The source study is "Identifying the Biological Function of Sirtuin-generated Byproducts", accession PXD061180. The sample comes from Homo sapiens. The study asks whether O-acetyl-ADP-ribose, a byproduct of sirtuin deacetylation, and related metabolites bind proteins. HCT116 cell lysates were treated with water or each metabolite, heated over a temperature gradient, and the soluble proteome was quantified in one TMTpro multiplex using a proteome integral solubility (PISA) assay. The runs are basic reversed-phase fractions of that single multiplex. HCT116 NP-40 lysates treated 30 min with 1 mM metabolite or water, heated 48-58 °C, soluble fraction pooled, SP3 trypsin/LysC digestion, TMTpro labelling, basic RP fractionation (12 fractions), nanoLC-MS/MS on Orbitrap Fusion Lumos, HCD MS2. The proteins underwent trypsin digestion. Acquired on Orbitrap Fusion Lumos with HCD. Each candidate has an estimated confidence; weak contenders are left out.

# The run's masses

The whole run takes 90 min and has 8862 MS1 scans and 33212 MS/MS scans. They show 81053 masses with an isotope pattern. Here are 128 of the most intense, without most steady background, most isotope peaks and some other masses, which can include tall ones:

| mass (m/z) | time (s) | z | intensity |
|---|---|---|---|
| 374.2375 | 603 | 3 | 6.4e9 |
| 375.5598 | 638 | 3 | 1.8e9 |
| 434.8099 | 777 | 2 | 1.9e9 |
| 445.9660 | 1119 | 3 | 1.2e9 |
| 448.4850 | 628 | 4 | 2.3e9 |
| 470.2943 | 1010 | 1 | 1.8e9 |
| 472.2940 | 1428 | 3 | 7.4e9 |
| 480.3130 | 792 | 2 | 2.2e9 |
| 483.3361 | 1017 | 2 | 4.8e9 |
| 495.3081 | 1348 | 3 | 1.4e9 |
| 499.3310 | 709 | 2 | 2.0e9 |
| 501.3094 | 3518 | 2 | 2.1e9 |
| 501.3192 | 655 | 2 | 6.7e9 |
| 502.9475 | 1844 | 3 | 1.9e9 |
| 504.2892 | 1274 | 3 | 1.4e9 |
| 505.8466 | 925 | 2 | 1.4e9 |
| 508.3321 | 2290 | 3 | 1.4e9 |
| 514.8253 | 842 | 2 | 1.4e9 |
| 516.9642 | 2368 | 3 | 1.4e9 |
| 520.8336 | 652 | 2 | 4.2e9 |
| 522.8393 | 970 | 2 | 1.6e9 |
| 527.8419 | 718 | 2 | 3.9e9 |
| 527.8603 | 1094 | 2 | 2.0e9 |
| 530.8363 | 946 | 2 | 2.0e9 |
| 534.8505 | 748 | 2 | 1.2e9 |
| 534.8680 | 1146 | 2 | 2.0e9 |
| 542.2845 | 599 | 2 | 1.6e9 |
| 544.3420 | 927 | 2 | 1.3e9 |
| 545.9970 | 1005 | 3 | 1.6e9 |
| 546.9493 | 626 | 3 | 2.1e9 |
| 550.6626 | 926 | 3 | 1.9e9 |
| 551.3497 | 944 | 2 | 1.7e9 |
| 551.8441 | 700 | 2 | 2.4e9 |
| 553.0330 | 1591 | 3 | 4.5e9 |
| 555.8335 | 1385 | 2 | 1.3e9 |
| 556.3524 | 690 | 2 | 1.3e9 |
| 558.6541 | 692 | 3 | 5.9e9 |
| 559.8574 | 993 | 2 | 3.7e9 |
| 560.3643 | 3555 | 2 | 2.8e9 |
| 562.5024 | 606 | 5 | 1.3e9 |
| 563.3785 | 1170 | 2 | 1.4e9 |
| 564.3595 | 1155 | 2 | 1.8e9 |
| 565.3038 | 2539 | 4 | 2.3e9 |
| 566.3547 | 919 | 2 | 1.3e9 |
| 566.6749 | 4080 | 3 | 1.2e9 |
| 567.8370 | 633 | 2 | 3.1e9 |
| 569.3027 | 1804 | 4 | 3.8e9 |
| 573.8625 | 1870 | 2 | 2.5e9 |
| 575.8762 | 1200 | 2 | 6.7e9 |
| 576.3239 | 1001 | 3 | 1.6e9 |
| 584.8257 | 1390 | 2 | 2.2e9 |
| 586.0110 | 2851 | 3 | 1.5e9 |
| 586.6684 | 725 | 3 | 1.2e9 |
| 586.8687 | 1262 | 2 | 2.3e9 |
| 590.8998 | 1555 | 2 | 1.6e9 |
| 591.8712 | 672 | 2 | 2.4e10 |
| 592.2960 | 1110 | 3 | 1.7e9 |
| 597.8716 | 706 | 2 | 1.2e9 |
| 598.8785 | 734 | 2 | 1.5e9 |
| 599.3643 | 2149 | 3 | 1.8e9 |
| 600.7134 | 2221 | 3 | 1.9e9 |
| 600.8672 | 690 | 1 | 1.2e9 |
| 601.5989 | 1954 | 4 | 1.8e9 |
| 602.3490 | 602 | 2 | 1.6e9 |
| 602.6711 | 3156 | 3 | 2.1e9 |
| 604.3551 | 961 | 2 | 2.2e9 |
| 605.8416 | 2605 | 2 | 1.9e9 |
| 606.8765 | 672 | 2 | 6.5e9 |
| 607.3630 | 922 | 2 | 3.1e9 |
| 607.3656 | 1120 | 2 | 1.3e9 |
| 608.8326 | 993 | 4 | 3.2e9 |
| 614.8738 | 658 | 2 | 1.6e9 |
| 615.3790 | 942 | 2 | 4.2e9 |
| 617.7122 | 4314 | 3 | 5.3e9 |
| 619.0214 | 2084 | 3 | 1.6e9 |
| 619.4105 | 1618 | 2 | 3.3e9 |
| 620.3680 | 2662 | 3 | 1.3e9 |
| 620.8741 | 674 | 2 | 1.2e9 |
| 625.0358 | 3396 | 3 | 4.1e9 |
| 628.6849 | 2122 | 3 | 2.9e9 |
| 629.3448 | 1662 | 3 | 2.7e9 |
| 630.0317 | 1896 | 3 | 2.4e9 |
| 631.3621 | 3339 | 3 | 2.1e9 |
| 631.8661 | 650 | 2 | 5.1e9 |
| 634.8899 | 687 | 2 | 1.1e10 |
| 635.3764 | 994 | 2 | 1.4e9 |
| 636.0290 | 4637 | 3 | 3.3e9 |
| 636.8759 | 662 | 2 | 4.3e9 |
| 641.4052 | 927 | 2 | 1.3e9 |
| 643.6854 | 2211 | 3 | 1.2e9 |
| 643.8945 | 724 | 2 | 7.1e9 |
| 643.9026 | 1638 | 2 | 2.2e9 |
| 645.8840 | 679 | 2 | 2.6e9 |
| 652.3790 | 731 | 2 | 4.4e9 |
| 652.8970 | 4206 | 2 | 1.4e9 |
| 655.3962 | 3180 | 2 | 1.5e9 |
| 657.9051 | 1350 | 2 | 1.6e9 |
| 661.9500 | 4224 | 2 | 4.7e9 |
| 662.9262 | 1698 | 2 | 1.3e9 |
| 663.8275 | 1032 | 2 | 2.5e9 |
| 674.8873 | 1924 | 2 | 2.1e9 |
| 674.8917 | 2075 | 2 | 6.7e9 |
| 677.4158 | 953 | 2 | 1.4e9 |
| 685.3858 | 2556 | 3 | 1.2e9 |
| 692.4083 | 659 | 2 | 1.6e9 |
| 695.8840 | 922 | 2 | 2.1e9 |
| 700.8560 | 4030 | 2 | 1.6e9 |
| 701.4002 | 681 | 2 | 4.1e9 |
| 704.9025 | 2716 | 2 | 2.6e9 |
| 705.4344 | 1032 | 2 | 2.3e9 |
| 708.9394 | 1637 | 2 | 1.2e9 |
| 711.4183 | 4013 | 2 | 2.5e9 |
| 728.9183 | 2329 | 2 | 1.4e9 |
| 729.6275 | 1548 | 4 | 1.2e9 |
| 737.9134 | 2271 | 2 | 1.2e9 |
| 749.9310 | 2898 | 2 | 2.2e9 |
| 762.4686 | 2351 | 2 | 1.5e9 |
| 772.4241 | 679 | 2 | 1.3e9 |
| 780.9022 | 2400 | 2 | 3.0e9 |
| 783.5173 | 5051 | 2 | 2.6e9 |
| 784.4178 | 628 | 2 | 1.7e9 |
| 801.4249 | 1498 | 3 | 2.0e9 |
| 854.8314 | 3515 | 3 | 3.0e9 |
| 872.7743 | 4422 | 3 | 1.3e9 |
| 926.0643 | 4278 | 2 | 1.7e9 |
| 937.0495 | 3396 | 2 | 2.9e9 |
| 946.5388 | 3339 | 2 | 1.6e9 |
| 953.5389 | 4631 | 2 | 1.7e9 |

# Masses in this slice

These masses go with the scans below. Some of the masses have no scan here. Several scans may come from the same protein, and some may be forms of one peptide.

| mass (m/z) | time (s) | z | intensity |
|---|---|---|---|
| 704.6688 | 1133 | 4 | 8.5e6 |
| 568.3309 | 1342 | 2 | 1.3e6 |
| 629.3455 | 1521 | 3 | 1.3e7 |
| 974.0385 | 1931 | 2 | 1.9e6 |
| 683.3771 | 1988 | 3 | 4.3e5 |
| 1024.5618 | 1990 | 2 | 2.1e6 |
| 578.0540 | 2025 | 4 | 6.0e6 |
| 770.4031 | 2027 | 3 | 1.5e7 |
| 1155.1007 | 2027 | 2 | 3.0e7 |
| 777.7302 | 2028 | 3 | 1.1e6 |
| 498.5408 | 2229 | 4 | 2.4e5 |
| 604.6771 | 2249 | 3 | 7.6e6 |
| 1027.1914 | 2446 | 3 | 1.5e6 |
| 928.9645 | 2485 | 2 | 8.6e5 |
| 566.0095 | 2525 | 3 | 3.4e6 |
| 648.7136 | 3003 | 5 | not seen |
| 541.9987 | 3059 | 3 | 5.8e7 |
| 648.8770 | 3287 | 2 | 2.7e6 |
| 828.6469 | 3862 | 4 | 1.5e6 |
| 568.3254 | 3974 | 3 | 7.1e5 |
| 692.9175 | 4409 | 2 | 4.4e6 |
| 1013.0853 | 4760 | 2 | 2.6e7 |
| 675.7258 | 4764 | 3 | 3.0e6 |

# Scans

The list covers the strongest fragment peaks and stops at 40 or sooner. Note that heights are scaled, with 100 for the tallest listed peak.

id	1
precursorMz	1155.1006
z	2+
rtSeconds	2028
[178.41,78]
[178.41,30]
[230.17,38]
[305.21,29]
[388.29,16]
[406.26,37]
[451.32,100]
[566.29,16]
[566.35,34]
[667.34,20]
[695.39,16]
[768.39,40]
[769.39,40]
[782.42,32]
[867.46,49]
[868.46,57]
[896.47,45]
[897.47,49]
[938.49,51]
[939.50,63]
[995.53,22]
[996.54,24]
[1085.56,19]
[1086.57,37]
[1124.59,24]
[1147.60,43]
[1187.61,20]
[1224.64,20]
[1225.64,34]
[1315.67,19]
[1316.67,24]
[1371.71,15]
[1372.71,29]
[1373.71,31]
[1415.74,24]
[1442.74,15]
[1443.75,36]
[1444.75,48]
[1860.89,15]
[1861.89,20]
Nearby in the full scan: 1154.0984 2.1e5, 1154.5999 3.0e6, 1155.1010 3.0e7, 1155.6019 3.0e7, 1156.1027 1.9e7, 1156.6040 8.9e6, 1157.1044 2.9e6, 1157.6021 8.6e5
Suggested sequence: [TMTpro]-TC[Carbamidomethyl]TTVAFTQVNSEDK[TMTpro], probability 99%
Annotation:
| m/z | ion |
|---|---|
| 305.21 | intact tag |
| 406.26 | b1 |
| 451.32 | y1 |
| 566.29 | b2 |
| 566.35 | y2 |
| 667.34 | b3 |
| 695.39 | y3 |
| 768.39 | b4 |
| 769.39 | b4 M+1 |
| 782.42 | y4 |
| 867.46 | b5 |
| 896.47 | y5 |
| 897.47 | y5 M+1 |
| 938.49 | b6 |
| 995.53 | y6 |
| 996.54 | y6 M+1 |
| 1085.56 | b7 |
| 1224.64 | y8 |
| 1371.71 | y9 |
| 1442.74 | y10 |

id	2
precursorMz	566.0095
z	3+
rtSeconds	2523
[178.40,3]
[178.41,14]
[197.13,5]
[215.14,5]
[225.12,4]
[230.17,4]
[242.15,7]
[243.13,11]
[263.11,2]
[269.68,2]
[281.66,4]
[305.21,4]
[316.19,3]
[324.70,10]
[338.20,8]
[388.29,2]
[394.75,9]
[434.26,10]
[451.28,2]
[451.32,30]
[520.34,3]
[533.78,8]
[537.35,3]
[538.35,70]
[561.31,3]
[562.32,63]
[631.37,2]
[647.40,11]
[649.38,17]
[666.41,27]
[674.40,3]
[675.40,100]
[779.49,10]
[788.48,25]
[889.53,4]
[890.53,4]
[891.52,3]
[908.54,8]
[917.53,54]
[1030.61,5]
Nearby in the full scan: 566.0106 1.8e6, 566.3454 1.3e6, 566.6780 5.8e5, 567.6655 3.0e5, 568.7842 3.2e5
Suggested sequence: [TMTpro]-EQIIELQSK[TMTpro], probability 99%
Annotation:
| m/z | ion |
|---|---|
| 215.14 | internal IE-CO |
| 225.12 | internal IE-H2O |
| 242.15 | internal QI |
| 243.13 | internal IE |
| 269.68 | y2++ |
| 305.21 | intact tag |
| 324.70 | y3-H2O++ |
| 434.26 | b1 |
| 451.32 | y1 |
| 520.34 | y2-H2O |
| 538.35 | y2 |
| 562.32 | b2 |
| 647.40 | a3 |
| 649.38 | y3-NH3 |
| 666.41 | y3 |
| 675.40 | b3 |
| 779.49 | y4 |
| 788.48 | b4 |
| 889.53 | a5 |
| 890.53 | y5-H2O |
| 891.52 | y5-NH3 |
| 908.54 | y5 |
| 917.53 | b5 |
| 1030.61 | b6 |

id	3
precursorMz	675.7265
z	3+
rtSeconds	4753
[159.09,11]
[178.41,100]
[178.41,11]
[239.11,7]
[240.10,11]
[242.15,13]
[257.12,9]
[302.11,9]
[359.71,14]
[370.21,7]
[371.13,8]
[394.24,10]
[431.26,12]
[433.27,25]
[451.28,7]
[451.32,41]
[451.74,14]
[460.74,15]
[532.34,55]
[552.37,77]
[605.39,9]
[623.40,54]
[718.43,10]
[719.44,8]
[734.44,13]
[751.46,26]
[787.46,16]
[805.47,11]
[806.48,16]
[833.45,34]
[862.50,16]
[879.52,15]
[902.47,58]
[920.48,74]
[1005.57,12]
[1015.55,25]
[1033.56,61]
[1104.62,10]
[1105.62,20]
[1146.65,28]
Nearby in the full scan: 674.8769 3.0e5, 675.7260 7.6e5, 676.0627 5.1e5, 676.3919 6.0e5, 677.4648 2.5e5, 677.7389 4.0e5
Suggested sequence: [TMTpro]-QVWDSIIQQATK[TMTpro], probability 99%
Annotation:
| m/z | ion |
|---|---|
| 159.09 | W immonium |
| 242.15 | internal IQ |
| 257.12 | internal QQ |
| 302.11 | internal WD |
| 370.21 | internal IQQ |
| 431.26 | y5-H2O++ |
| 433.27 | b1 |
| 451.32 | y1 |
| 532.34 | b2 |
| 552.37 | y2 |
| 605.39 | y3-H2O |
| 623.40 | y3 |
| 718.43 | b3 |
| 734.44 | y4-NH3 |
| 751.46 | y4 |
| 833.45 | b4 |
| 862.50 | y5-NH3 |
| 879.52 | y5 |
| 902.47 | b5-H2O |
| 920.48 | b5 |
| 1005.57 | a6 |
| 1015.55 | b6-H2O |
| 1033.56 | b6 |
| 1146.65 | b7 |

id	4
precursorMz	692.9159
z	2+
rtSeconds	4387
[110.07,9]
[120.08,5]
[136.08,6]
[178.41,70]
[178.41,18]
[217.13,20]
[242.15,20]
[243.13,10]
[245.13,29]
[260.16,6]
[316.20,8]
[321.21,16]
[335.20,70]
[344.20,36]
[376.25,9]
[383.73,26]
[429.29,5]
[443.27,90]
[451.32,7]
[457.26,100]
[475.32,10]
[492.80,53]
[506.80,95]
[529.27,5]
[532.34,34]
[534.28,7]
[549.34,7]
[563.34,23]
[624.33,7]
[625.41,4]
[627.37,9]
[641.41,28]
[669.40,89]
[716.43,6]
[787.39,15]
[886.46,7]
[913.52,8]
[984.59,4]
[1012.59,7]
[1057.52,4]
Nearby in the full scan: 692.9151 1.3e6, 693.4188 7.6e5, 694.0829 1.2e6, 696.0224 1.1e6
Suggested sequence: [TMTpro]-AVGHPFVIQL, probability 99%
Annotation:
| m/z | ion |
|---|---|
| 110.07 | H immonium |
| 120.08 | F immonium |
| 217.13 | internal PF-CO |
| 242.15 | y2-H2O |
| 243.13 | y2-NH3 |
| 245.13 | internal PF |
| 260.16 | y2 |
| 344.20 | internal PFV |
| 376.25 | b1 |
| 383.73 | b5++ |
| 457.26 | b6++ |
| 475.32 | b2 |
| 506.80 | b7++ |
| 532.34 | b3 |
| 563.34 | b8++ |
| 627.37 | b9++ |
| 641.41 | a4 |
| 669.40 | b4 |
| 716.43 | y6 |
| 913.52 | b6 |
| 984.59 | a7 |
| 1012.59 | b7 |

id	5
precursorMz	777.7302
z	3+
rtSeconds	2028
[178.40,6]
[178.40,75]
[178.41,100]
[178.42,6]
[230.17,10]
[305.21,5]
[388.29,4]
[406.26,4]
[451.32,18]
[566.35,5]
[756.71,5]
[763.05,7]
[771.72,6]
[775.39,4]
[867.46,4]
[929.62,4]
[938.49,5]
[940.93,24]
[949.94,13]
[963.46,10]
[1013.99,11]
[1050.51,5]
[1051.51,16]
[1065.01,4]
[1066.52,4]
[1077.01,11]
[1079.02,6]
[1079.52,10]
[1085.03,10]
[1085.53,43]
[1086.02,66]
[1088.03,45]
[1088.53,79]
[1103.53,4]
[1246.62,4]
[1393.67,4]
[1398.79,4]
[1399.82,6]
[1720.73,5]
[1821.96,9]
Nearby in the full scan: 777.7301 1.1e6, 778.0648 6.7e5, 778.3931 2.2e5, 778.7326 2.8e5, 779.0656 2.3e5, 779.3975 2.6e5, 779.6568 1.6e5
Suggested sequence: [TMTpro]-TC[Carbamidomethyl]TTVAFTQVNSEDK[TMTpro] plus a sodium ion in place of a proton (+21.982 Da), site not determined, probability 40%
Annotation:
| m/z | ion |
|---|---|
| 305.21 | intact tag |
| 406.26 | b1 |
| 451.32 | y1 |
| 566.35 | y2 |
| 771.72 | precursor-H2O+++ |
| 867.46 | b5 |
| 938.49 | b6 |
| 963.46 | y14++ |
| 1246.62 | y8 |

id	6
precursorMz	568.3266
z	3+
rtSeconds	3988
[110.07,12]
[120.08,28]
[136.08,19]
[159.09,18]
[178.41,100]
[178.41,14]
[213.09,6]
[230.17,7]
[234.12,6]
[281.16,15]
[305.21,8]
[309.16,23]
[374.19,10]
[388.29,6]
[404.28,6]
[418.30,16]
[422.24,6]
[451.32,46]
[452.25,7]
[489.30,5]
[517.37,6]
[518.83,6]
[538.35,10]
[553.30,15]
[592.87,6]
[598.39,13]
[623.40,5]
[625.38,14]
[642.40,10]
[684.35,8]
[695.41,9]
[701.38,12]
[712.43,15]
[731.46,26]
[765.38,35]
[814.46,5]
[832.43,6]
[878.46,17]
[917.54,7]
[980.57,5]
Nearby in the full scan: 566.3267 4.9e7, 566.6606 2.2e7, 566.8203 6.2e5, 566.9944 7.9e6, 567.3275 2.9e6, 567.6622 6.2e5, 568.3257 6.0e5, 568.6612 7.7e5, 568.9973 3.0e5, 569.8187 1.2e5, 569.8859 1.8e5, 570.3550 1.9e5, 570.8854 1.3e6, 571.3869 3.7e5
Suggested sequence: [TMTpro]-M[Oxidation]TPDLLNFK[TMTpro], probability 99%
Annotation:
| m/z | ion |
|---|---|
| 120.08 | F immonium |
| 305.21 | intact tag |
| 451.32 | y1 |
| 452.25 | b1 |
| 489.30 | b2-CH4SO |
| 553.30 | b2 |
| 598.39 | y2 |
| 695.41 | y3-NH3 |
| 701.38 | b4-CH4SO |
| 712.43 | y3 |
| 765.38 | b4 |
| 814.46 | b5-CH4SO |
| 878.46 | b5 |

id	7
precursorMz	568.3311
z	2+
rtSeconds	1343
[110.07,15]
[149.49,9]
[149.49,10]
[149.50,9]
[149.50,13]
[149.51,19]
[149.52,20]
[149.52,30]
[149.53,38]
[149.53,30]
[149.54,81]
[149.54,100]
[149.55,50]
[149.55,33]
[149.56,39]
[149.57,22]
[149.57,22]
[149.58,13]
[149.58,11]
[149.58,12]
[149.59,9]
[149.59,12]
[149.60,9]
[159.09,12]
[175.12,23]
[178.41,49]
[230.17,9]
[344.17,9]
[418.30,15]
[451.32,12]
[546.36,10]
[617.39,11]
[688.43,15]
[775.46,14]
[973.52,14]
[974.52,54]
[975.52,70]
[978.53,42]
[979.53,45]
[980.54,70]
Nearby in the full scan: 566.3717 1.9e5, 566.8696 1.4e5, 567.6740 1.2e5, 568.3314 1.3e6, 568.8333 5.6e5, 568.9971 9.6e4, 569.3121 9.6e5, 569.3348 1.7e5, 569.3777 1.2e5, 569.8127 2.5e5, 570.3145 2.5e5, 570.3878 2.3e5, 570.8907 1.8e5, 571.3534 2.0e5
Suggested sequence: [TMTpro]-LQAASWR, probability 90%
Annotation:
| m/z | ion |
|---|---|
| 159.09 | W immonium |
| 175.12 | y1 |
| 344.17 | y2-NH3 |
| 418.30 | b1 |
| 546.36 | b2 |
| 617.39 | b3 |
| 688.43 | b4 |
| 775.46 | b5 |

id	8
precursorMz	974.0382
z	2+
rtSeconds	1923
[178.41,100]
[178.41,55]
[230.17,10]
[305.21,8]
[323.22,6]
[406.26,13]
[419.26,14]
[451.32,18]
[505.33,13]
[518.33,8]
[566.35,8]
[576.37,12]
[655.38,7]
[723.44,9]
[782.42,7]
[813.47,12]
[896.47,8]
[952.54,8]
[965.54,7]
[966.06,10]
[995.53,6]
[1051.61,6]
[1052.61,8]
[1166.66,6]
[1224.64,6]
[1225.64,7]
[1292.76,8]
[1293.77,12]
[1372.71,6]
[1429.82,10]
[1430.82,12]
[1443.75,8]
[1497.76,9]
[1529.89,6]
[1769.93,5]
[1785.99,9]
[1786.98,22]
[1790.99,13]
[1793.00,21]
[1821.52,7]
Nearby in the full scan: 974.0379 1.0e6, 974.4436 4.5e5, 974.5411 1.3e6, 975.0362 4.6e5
Compared with scan 1, this peptide measures about 362.12 Da lighter. Recurring here: that scan's b1, y1, y2, y4, y5, y6 and y8. Moved by the same mass: scan 1's b5 to 505.33 (b2 here), b6 to 576.37 (b3 here), b7 to 723.44 (b4 here).
Suggested sequence: [TMTpro]-TVAFTQVNSEDK[TMTpro], probability 99%
Annotation:
| m/z | ion |
|---|---|
| 305.21 | intact tag |
| 406.26 | b1 |
| 451.32 | y1 |
| 505.33 | b2 |
| 566.35 | y2 |
| 576.37 | b3 |
| 723.44 | b4 |
| 782.42 | y4 |
| 896.47 | y5 |
| 952.54 | b6 |
| 995.53 | y6 |
| 1051.61 | b7 |
| 1052.61 | b7 M+1 |
| 1224.64 | y8 |
| 1225.64 | y8 M+1 |

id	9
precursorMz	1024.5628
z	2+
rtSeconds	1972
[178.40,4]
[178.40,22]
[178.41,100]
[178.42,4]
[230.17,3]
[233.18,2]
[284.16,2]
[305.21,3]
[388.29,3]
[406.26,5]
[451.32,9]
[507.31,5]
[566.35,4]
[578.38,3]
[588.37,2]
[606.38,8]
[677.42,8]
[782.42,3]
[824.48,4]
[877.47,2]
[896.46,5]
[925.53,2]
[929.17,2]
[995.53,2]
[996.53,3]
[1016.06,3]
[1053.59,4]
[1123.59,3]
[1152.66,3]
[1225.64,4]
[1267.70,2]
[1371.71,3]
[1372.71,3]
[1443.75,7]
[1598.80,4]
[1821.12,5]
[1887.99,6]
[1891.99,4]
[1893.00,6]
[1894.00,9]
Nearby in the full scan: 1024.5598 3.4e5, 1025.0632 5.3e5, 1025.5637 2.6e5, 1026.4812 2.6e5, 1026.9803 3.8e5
Compared with scan 8, the neutral mass is about 101.05 Da heavier. Shared peaks include scan 8's b1, y1, y2, y4, y5 and y6. Shifted by that mass: scan 8's b2 to 606.38 (b3 here), b3 to 677.42 (b4 here), b4 to 824.48 (b5 here), b6 to 1053.59 (b7 here), b7 to 1152.66 (b8 here).
Suggested sequence: [TMTpro]-TTVAFTQVNSEDK[TMTpro], probability 99%
Annotation:
| m/z | ion |
|---|---|
| 305.21 | intact tag |
| 406.26 | b1 |
| 451.32 | y1 |
| 507.31 | b2 |
| 566.35 | y2 |
| 578.38 | a3 |
| 588.37 | b3-H2O |
| 606.38 | b3 |
| 677.42 | b4 |
| 782.42 | y4 |
| 824.48 | b5 |
| 896.46 | y5 |
| 925.53 | b6 |
| 995.53 | y6 |
| 996.53 | y6 M+1 |
| 1016.06 | precursor-NH3++ |
| 1053.59 | b7 |
| 1123.59 | y7 |
| 1152.66 | b8 |
| 1371.71 | y9 |
| 1372.71 | y9 M+1 |

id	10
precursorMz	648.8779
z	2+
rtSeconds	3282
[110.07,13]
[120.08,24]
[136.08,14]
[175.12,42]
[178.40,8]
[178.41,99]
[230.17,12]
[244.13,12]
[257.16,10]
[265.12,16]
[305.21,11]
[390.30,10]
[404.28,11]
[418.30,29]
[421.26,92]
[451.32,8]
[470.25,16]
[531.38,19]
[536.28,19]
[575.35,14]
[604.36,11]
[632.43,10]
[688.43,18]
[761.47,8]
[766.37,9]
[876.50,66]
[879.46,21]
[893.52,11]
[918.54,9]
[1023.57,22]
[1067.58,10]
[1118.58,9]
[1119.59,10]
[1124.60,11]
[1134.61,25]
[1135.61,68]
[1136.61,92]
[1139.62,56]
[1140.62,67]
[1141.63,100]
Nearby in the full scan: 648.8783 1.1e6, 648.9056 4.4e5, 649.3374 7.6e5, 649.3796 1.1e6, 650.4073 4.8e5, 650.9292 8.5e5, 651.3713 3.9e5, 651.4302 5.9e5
Suggested sequence: [TMTpro]-LITEDFVR, probability 99%
Annotation:
| m/z | ion |
|---|---|
| 120.08 | F immonium |
| 175.12 | y1 |
| 257.16 | y2-NH3 |
| 305.21 | intact tag |
| 390.30 | a1 |
| 418.30 | b1 |
| 421.26 | y3 |
| 531.38 | b2 |
| 536.28 | y4 |
| 632.43 | b3 |
| 761.47 | b4 |
| 766.37 | y6 |
| 876.50 | b5 |
| 879.46 | y7 |
| 1023.57 | b6 |

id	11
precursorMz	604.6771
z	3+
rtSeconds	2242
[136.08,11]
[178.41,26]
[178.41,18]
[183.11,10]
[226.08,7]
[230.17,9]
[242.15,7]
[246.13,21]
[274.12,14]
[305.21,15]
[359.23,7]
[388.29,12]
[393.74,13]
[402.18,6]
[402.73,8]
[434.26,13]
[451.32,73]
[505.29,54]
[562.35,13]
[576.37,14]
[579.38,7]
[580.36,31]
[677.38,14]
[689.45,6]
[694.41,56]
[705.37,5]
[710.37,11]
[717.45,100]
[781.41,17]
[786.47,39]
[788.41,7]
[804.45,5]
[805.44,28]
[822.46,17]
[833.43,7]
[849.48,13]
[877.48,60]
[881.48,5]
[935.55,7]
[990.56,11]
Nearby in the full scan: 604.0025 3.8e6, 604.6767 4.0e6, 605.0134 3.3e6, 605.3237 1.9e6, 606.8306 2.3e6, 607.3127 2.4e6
Suggested sequence: [TMTpro]-EAVIC[Carbamidomethyl]LQNEK[TMTpro], probability 99%
Annotation:
| m/z | ion |
|---|---|
| 242.15 | internal LQ |
| 246.13 | internal IC[Carbamidomethyl]-CO |
| 274.12 | internal IC[Carbamidomethyl] |
| 305.21 | intact tag |
| 402.18 | internal C[Carbamidomethyl]LQ |
| 402.73 | y4-H2O++ |
| 434.26 | b1 |
| 451.32 | y1 |
| 505.29 | b2 |
| 562.35 | y2-H2O |
| 576.37 | a3 |
| 580.36 | y2 |
| 677.38 | y3-NH3 |
| 689.45 | a4 |
| 694.41 | y3 |
| 717.45 | b4 |
| 804.45 | y4-H2O |
| 805.44 | y4-NH3 |
| 822.46 | y4 |
| 849.48 | a5 |
| 877.48 | b5 |
| 935.55 | y5 |
| 990.56 | b6 |

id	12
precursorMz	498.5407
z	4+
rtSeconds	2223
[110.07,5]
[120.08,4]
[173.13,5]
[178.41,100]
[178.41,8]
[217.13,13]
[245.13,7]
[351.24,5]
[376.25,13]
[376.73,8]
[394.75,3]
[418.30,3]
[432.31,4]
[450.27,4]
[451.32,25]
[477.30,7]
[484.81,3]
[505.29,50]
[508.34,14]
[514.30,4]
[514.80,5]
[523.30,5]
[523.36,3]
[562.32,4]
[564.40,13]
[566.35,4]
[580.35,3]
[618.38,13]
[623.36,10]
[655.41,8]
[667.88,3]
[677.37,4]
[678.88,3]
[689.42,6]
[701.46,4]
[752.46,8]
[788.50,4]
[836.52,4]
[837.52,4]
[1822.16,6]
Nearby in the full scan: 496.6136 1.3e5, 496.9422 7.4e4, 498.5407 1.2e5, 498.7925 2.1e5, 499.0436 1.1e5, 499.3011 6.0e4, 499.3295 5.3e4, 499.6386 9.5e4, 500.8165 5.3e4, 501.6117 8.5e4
Suggested sequence: [TMTpro]-AELQSLEQSHLK[TMTpro], probability 99%
Annotation:
| m/z | ion |
|---|---|
| 110.07 | H immonium |
| 351.24 | y3++ |
| 376.25 | b1 |
| 394.75 | y4++ |
| 450.27 | y5-NH3++ |
| 451.32 | y1 |
| 477.30 | a2 |
| 505.29 | b2 |
| 514.30 | y6-H2O++ |
| 523.30 | y6++ |
| 564.40 | y2 |
| 618.38 | b3 |
| 623.36 | y8++ |
| 678.88 | y9-NH3++ |
| 701.46 | y3 |
| 788.50 | y4 |

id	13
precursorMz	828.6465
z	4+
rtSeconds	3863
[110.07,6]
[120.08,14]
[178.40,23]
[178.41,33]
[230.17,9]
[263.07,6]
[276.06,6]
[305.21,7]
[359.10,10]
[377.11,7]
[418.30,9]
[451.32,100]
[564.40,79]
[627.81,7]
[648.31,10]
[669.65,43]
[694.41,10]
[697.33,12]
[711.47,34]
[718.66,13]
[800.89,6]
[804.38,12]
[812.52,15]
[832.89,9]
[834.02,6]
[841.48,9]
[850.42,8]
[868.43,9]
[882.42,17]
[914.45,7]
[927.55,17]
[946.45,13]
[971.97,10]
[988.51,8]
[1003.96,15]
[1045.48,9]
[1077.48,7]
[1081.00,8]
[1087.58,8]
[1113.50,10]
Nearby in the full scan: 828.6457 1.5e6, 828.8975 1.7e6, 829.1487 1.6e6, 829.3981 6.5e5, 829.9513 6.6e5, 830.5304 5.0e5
Suggested sequence: [TMTpro]-LFEFM[Oxidation]HETHDGVQDM[Oxidation]AC[Carbamidomethyl]DTFIK[TMTpro], probability 99%
Annotation:
| m/z | ion |
|---|---|
| 110.07 | H immonium |
| 120.08 | F immonium |
| 263.07 | internal DM[Oxidation] |
| 276.06 | internal C[Carbamidomethyl]D |
| 305.21 | intact tag |
| 359.10 | internal C[Carbamidomethyl]DT-H2O |
| 377.11 | internal C[Carbamidomethyl]DT |
| 418.30 | b1 |
| 451.32 | y1 |
| 564.40 | y2 |
| 627.81 | b7++ |
| 669.65 | b14+++ |
| 694.41 | b3 |
| 711.47 | y3 |
| 718.66 | b15+++ |
| 804.38 | b10++ |
| 812.52 | y4 |
| 832.89 | b11++ |
| 834.02 | b18+++ |
| 841.48 | b4 |
| 882.42 | b12++ |
| 927.55 | y5 |
| 946.45 | b13++ |
| 988.51 | b5 |
| 1003.96 | b14++ |
| 1077.48 | b15++ |
| 1087.58 | y6 |

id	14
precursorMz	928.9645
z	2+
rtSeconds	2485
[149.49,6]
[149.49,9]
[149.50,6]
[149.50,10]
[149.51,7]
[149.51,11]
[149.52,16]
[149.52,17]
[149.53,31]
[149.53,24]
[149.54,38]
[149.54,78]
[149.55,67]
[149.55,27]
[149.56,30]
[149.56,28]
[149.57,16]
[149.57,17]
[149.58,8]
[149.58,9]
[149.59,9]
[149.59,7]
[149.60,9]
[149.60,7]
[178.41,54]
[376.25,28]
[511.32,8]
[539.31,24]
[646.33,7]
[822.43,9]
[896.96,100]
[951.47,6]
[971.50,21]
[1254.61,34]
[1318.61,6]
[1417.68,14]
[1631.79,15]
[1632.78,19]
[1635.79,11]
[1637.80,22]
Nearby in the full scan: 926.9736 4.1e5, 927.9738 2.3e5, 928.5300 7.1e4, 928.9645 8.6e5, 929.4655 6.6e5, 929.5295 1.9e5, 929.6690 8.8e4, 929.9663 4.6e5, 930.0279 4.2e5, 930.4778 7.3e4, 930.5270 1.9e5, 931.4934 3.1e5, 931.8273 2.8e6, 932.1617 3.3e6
Suggested sequence: [TMTpro]-AYPADELM[Oxidation]PLTC[Carbamidomethyl]R, probability 85%
Annotation:
| m/z | ion |
|---|---|
| 376.25 | b1 |
| 511.32 | a2 |
| 539.31 | b2 |
| 646.33 | y5 |
| 822.43 | b5 |
| 896.96 | precursor-CH4SO++ |
| 951.47 | b6 |
| 971.50 | y8-CH4SO |
| 1254.61 | y11-CH4SO |
| 1318.61 | y11 |
| 1417.68 | y12-CH4SO |

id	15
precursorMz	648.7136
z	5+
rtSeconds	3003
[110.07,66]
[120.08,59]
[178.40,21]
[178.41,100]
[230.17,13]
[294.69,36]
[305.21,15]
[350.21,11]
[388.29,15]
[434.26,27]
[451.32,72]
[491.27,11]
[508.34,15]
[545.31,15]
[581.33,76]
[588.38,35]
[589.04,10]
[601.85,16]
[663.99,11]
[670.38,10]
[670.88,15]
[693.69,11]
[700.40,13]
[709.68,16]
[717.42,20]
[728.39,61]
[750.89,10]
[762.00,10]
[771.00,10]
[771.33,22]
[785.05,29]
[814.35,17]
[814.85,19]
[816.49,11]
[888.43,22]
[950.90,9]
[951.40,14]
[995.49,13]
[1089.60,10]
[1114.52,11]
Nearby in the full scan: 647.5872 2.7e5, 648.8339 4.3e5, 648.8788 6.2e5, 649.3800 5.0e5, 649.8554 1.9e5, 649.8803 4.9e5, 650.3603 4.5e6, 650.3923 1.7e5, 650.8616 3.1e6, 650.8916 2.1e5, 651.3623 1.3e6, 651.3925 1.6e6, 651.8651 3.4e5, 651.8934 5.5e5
Suggested sequence: [TMTpro]-EFFC[Carbamidomethyl]PEHSEC[Carbamidomethyl]IC[Carbamidomethyl]HIC[Carbamidomethyl]LVEHK[TMTpro], probability 99%
Annotation:
| m/z | ion |
|---|---|
| 110.07 | H immonium |
| 120.08 | F immonium |
| 294.69 | y2++ |
| 305.21 | intact tag |
| 350.21 | y3-H2O++ |
| 434.26 | b1 |
| 451.32 | y1 |
| 545.31 | y6++ |
| 581.33 | b2 |
| 588.38 | y2 |
| 601.85 | y7++ |
| 670.38 | y8++ |
| 670.88 | y8++ M+1 |
| 700.40 | a3 |
| 717.42 | y3 |
| 728.39 | b3 |
| 771.00 | b15+++ |
| 771.33 | b15+++ M+1 |
| 814.35 | b10++ |
| 814.85 | b10++ M+1 |
| 816.49 | y4 |
| 888.43 | b4 |
| 950.90 | b12++ |
| 951.40 | b12++ M+1 |
| 1089.60 | y6 |
| 1114.52 | b6 |

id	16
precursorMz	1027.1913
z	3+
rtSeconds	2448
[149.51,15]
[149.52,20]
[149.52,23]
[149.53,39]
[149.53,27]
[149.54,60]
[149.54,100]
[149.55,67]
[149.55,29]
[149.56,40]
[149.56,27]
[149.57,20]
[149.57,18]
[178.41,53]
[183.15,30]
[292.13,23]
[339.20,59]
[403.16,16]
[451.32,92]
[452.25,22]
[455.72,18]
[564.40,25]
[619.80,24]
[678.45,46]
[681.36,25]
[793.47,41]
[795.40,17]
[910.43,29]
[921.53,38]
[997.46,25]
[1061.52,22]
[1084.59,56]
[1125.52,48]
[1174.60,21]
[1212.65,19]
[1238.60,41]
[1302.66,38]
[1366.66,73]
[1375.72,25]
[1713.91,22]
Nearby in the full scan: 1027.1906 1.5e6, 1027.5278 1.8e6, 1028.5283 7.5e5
Suggested sequence: [TMTpro]-M[Oxidation]TQNDSQLQPIQYQYQDNIK[TMTpro], probability 99%
Annotation:
| m/z | ion |
|---|---|
| 292.13 | internal QY |
| 339.20 | internal LQP |
| 451.32 | y1 |
| 452.25 | b1 |
| 564.40 | y2 |
| 678.45 | y3 |
| 681.36 | b3 |
| 793.47 | y4 |
| 795.40 | b4 |
| 910.43 | b5 |
| 921.53 | y5 |
| 997.46 | b6 |
| 1061.52 | b7-CH4SO |
| 1084.59 | y6 |
| 1125.52 | b7 |
| 1174.60 | b8-CH4SO |
| 1212.65 | y7 |
| 1238.60 | b8 |
| 1302.66 | b9-CH4SO |
| 1366.66 | b9 |
| 1375.72 | y8 |
| 1713.91 | y11 |

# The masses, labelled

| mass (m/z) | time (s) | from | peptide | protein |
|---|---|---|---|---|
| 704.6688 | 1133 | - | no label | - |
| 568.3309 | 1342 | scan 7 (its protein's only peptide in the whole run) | [TMTpro]-LQAASWR | STBD1 (rests on one peptide) |
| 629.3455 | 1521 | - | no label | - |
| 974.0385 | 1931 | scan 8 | [TMTpro]-TVAFTQVNSEDK[TMTpro] | RPL7A |
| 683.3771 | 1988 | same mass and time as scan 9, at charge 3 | [TMTpro]-TTVAFTQVNSEDK[TMTpro] | RPL7A |
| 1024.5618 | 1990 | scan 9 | [TMTpro]-TTVAFTQVNSEDK[TMTpro] | RPL7A |
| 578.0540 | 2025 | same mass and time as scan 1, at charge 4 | [TMTpro]-TC[Carbamidomethyl]TTVAFTQVNSEDK[TMTpro] | RPL7A |
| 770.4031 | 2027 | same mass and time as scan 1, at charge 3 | [TMTpro]-TC[Carbamidomethyl]TTVAFTQVNSEDK[TMTpro] | RPL7A |
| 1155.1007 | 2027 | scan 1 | [TMTpro]-TC[Carbamidomethyl]TTVAFTQVNSEDK[TMTpro] | RPL7A |
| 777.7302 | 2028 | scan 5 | [TMTpro]-TC[Carbamidomethyl]TTVAFTQVNSEDK[TMTpro] with a sodium ion in place of a proton (+21.982 Da) (unlocalised) (only a guess) | RPL7A, if the peptide is right |
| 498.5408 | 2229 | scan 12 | [TMTpro]-AELQSLEQSHLK[TMTpro] | RB1CC1 |
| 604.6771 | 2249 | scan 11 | [TMTpro]-EAVIC[Carbamidomethyl]LQNEK[TMTpro] | RB1CC1 |
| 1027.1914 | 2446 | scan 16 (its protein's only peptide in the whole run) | [TMTpro]-M[Oxidation]TQNDSQLQPIQYQYQDNIK[TMTpro] | KIF4A (rests on one peptide) |
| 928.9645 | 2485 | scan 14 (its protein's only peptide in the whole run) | [TMTpro]-AYPADELM[Oxidation]PLTC[Carbamidomethyl]R | EDEM3 (rests on one peptide) |
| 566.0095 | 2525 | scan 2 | [TMTpro]-EQIIELQSK[TMTpro] | RB1CC1 |
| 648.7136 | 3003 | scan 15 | [TMTpro]-EFFC[Carbamidomethyl]PEHSEC[Carbamidomethyl]IC[Carbamidomethyl]HIC[Carbamidomethyl]LVEHK[TMTpro] | TRIM25 |
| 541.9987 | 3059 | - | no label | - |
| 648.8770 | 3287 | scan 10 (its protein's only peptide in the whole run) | [TMTpro]-LITEDFVR | NSMCE3 (rests on one peptide) |
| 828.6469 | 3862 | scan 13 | [TMTpro]-LFEFM[Oxidation]HETHDGVQDM[Oxidation]AC[Carbamidomethyl]DTFIK[TMTpro] | XPO1 |
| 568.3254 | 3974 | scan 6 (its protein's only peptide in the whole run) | [TMTpro]-M[Oxidation]TPDLLNFK[TMTpro] | TRIOBP (or a close relative) (rests on one peptide) |
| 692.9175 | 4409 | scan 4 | [TMTpro]-AVGHPFVIQL | XPO1 |
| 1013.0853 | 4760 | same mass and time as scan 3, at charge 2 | [TMTpro]-QVWDSIIQQATK[TMTpro] | XPO1 |
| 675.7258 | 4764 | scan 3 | [TMTpro]-QVWDSIIQQATK[TMTpro] | XPO1 |

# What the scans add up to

- Scans 1, 8 and 9: 3 peptides of Large ribosomal subunit protein eL8 (RPL7A, P62424). These scans cover residues 198-212 of its 266 residues. Scan 5 may belong here too.
- Scans 2, 11 and 12: 3 peptides of RB1-inducible coiled-coil protein 1 (RB1CC1, Q8TDY2). These scans cover residues 921-930, 978-989 and 1174-1182 of its 1594 residues.
- Scans 3, 4 and 13: 3 peptides of Exportin-1 (XPO1, O14980). These scans cover residues 569-590, 663-674 and 701-710 of its 1071 residues.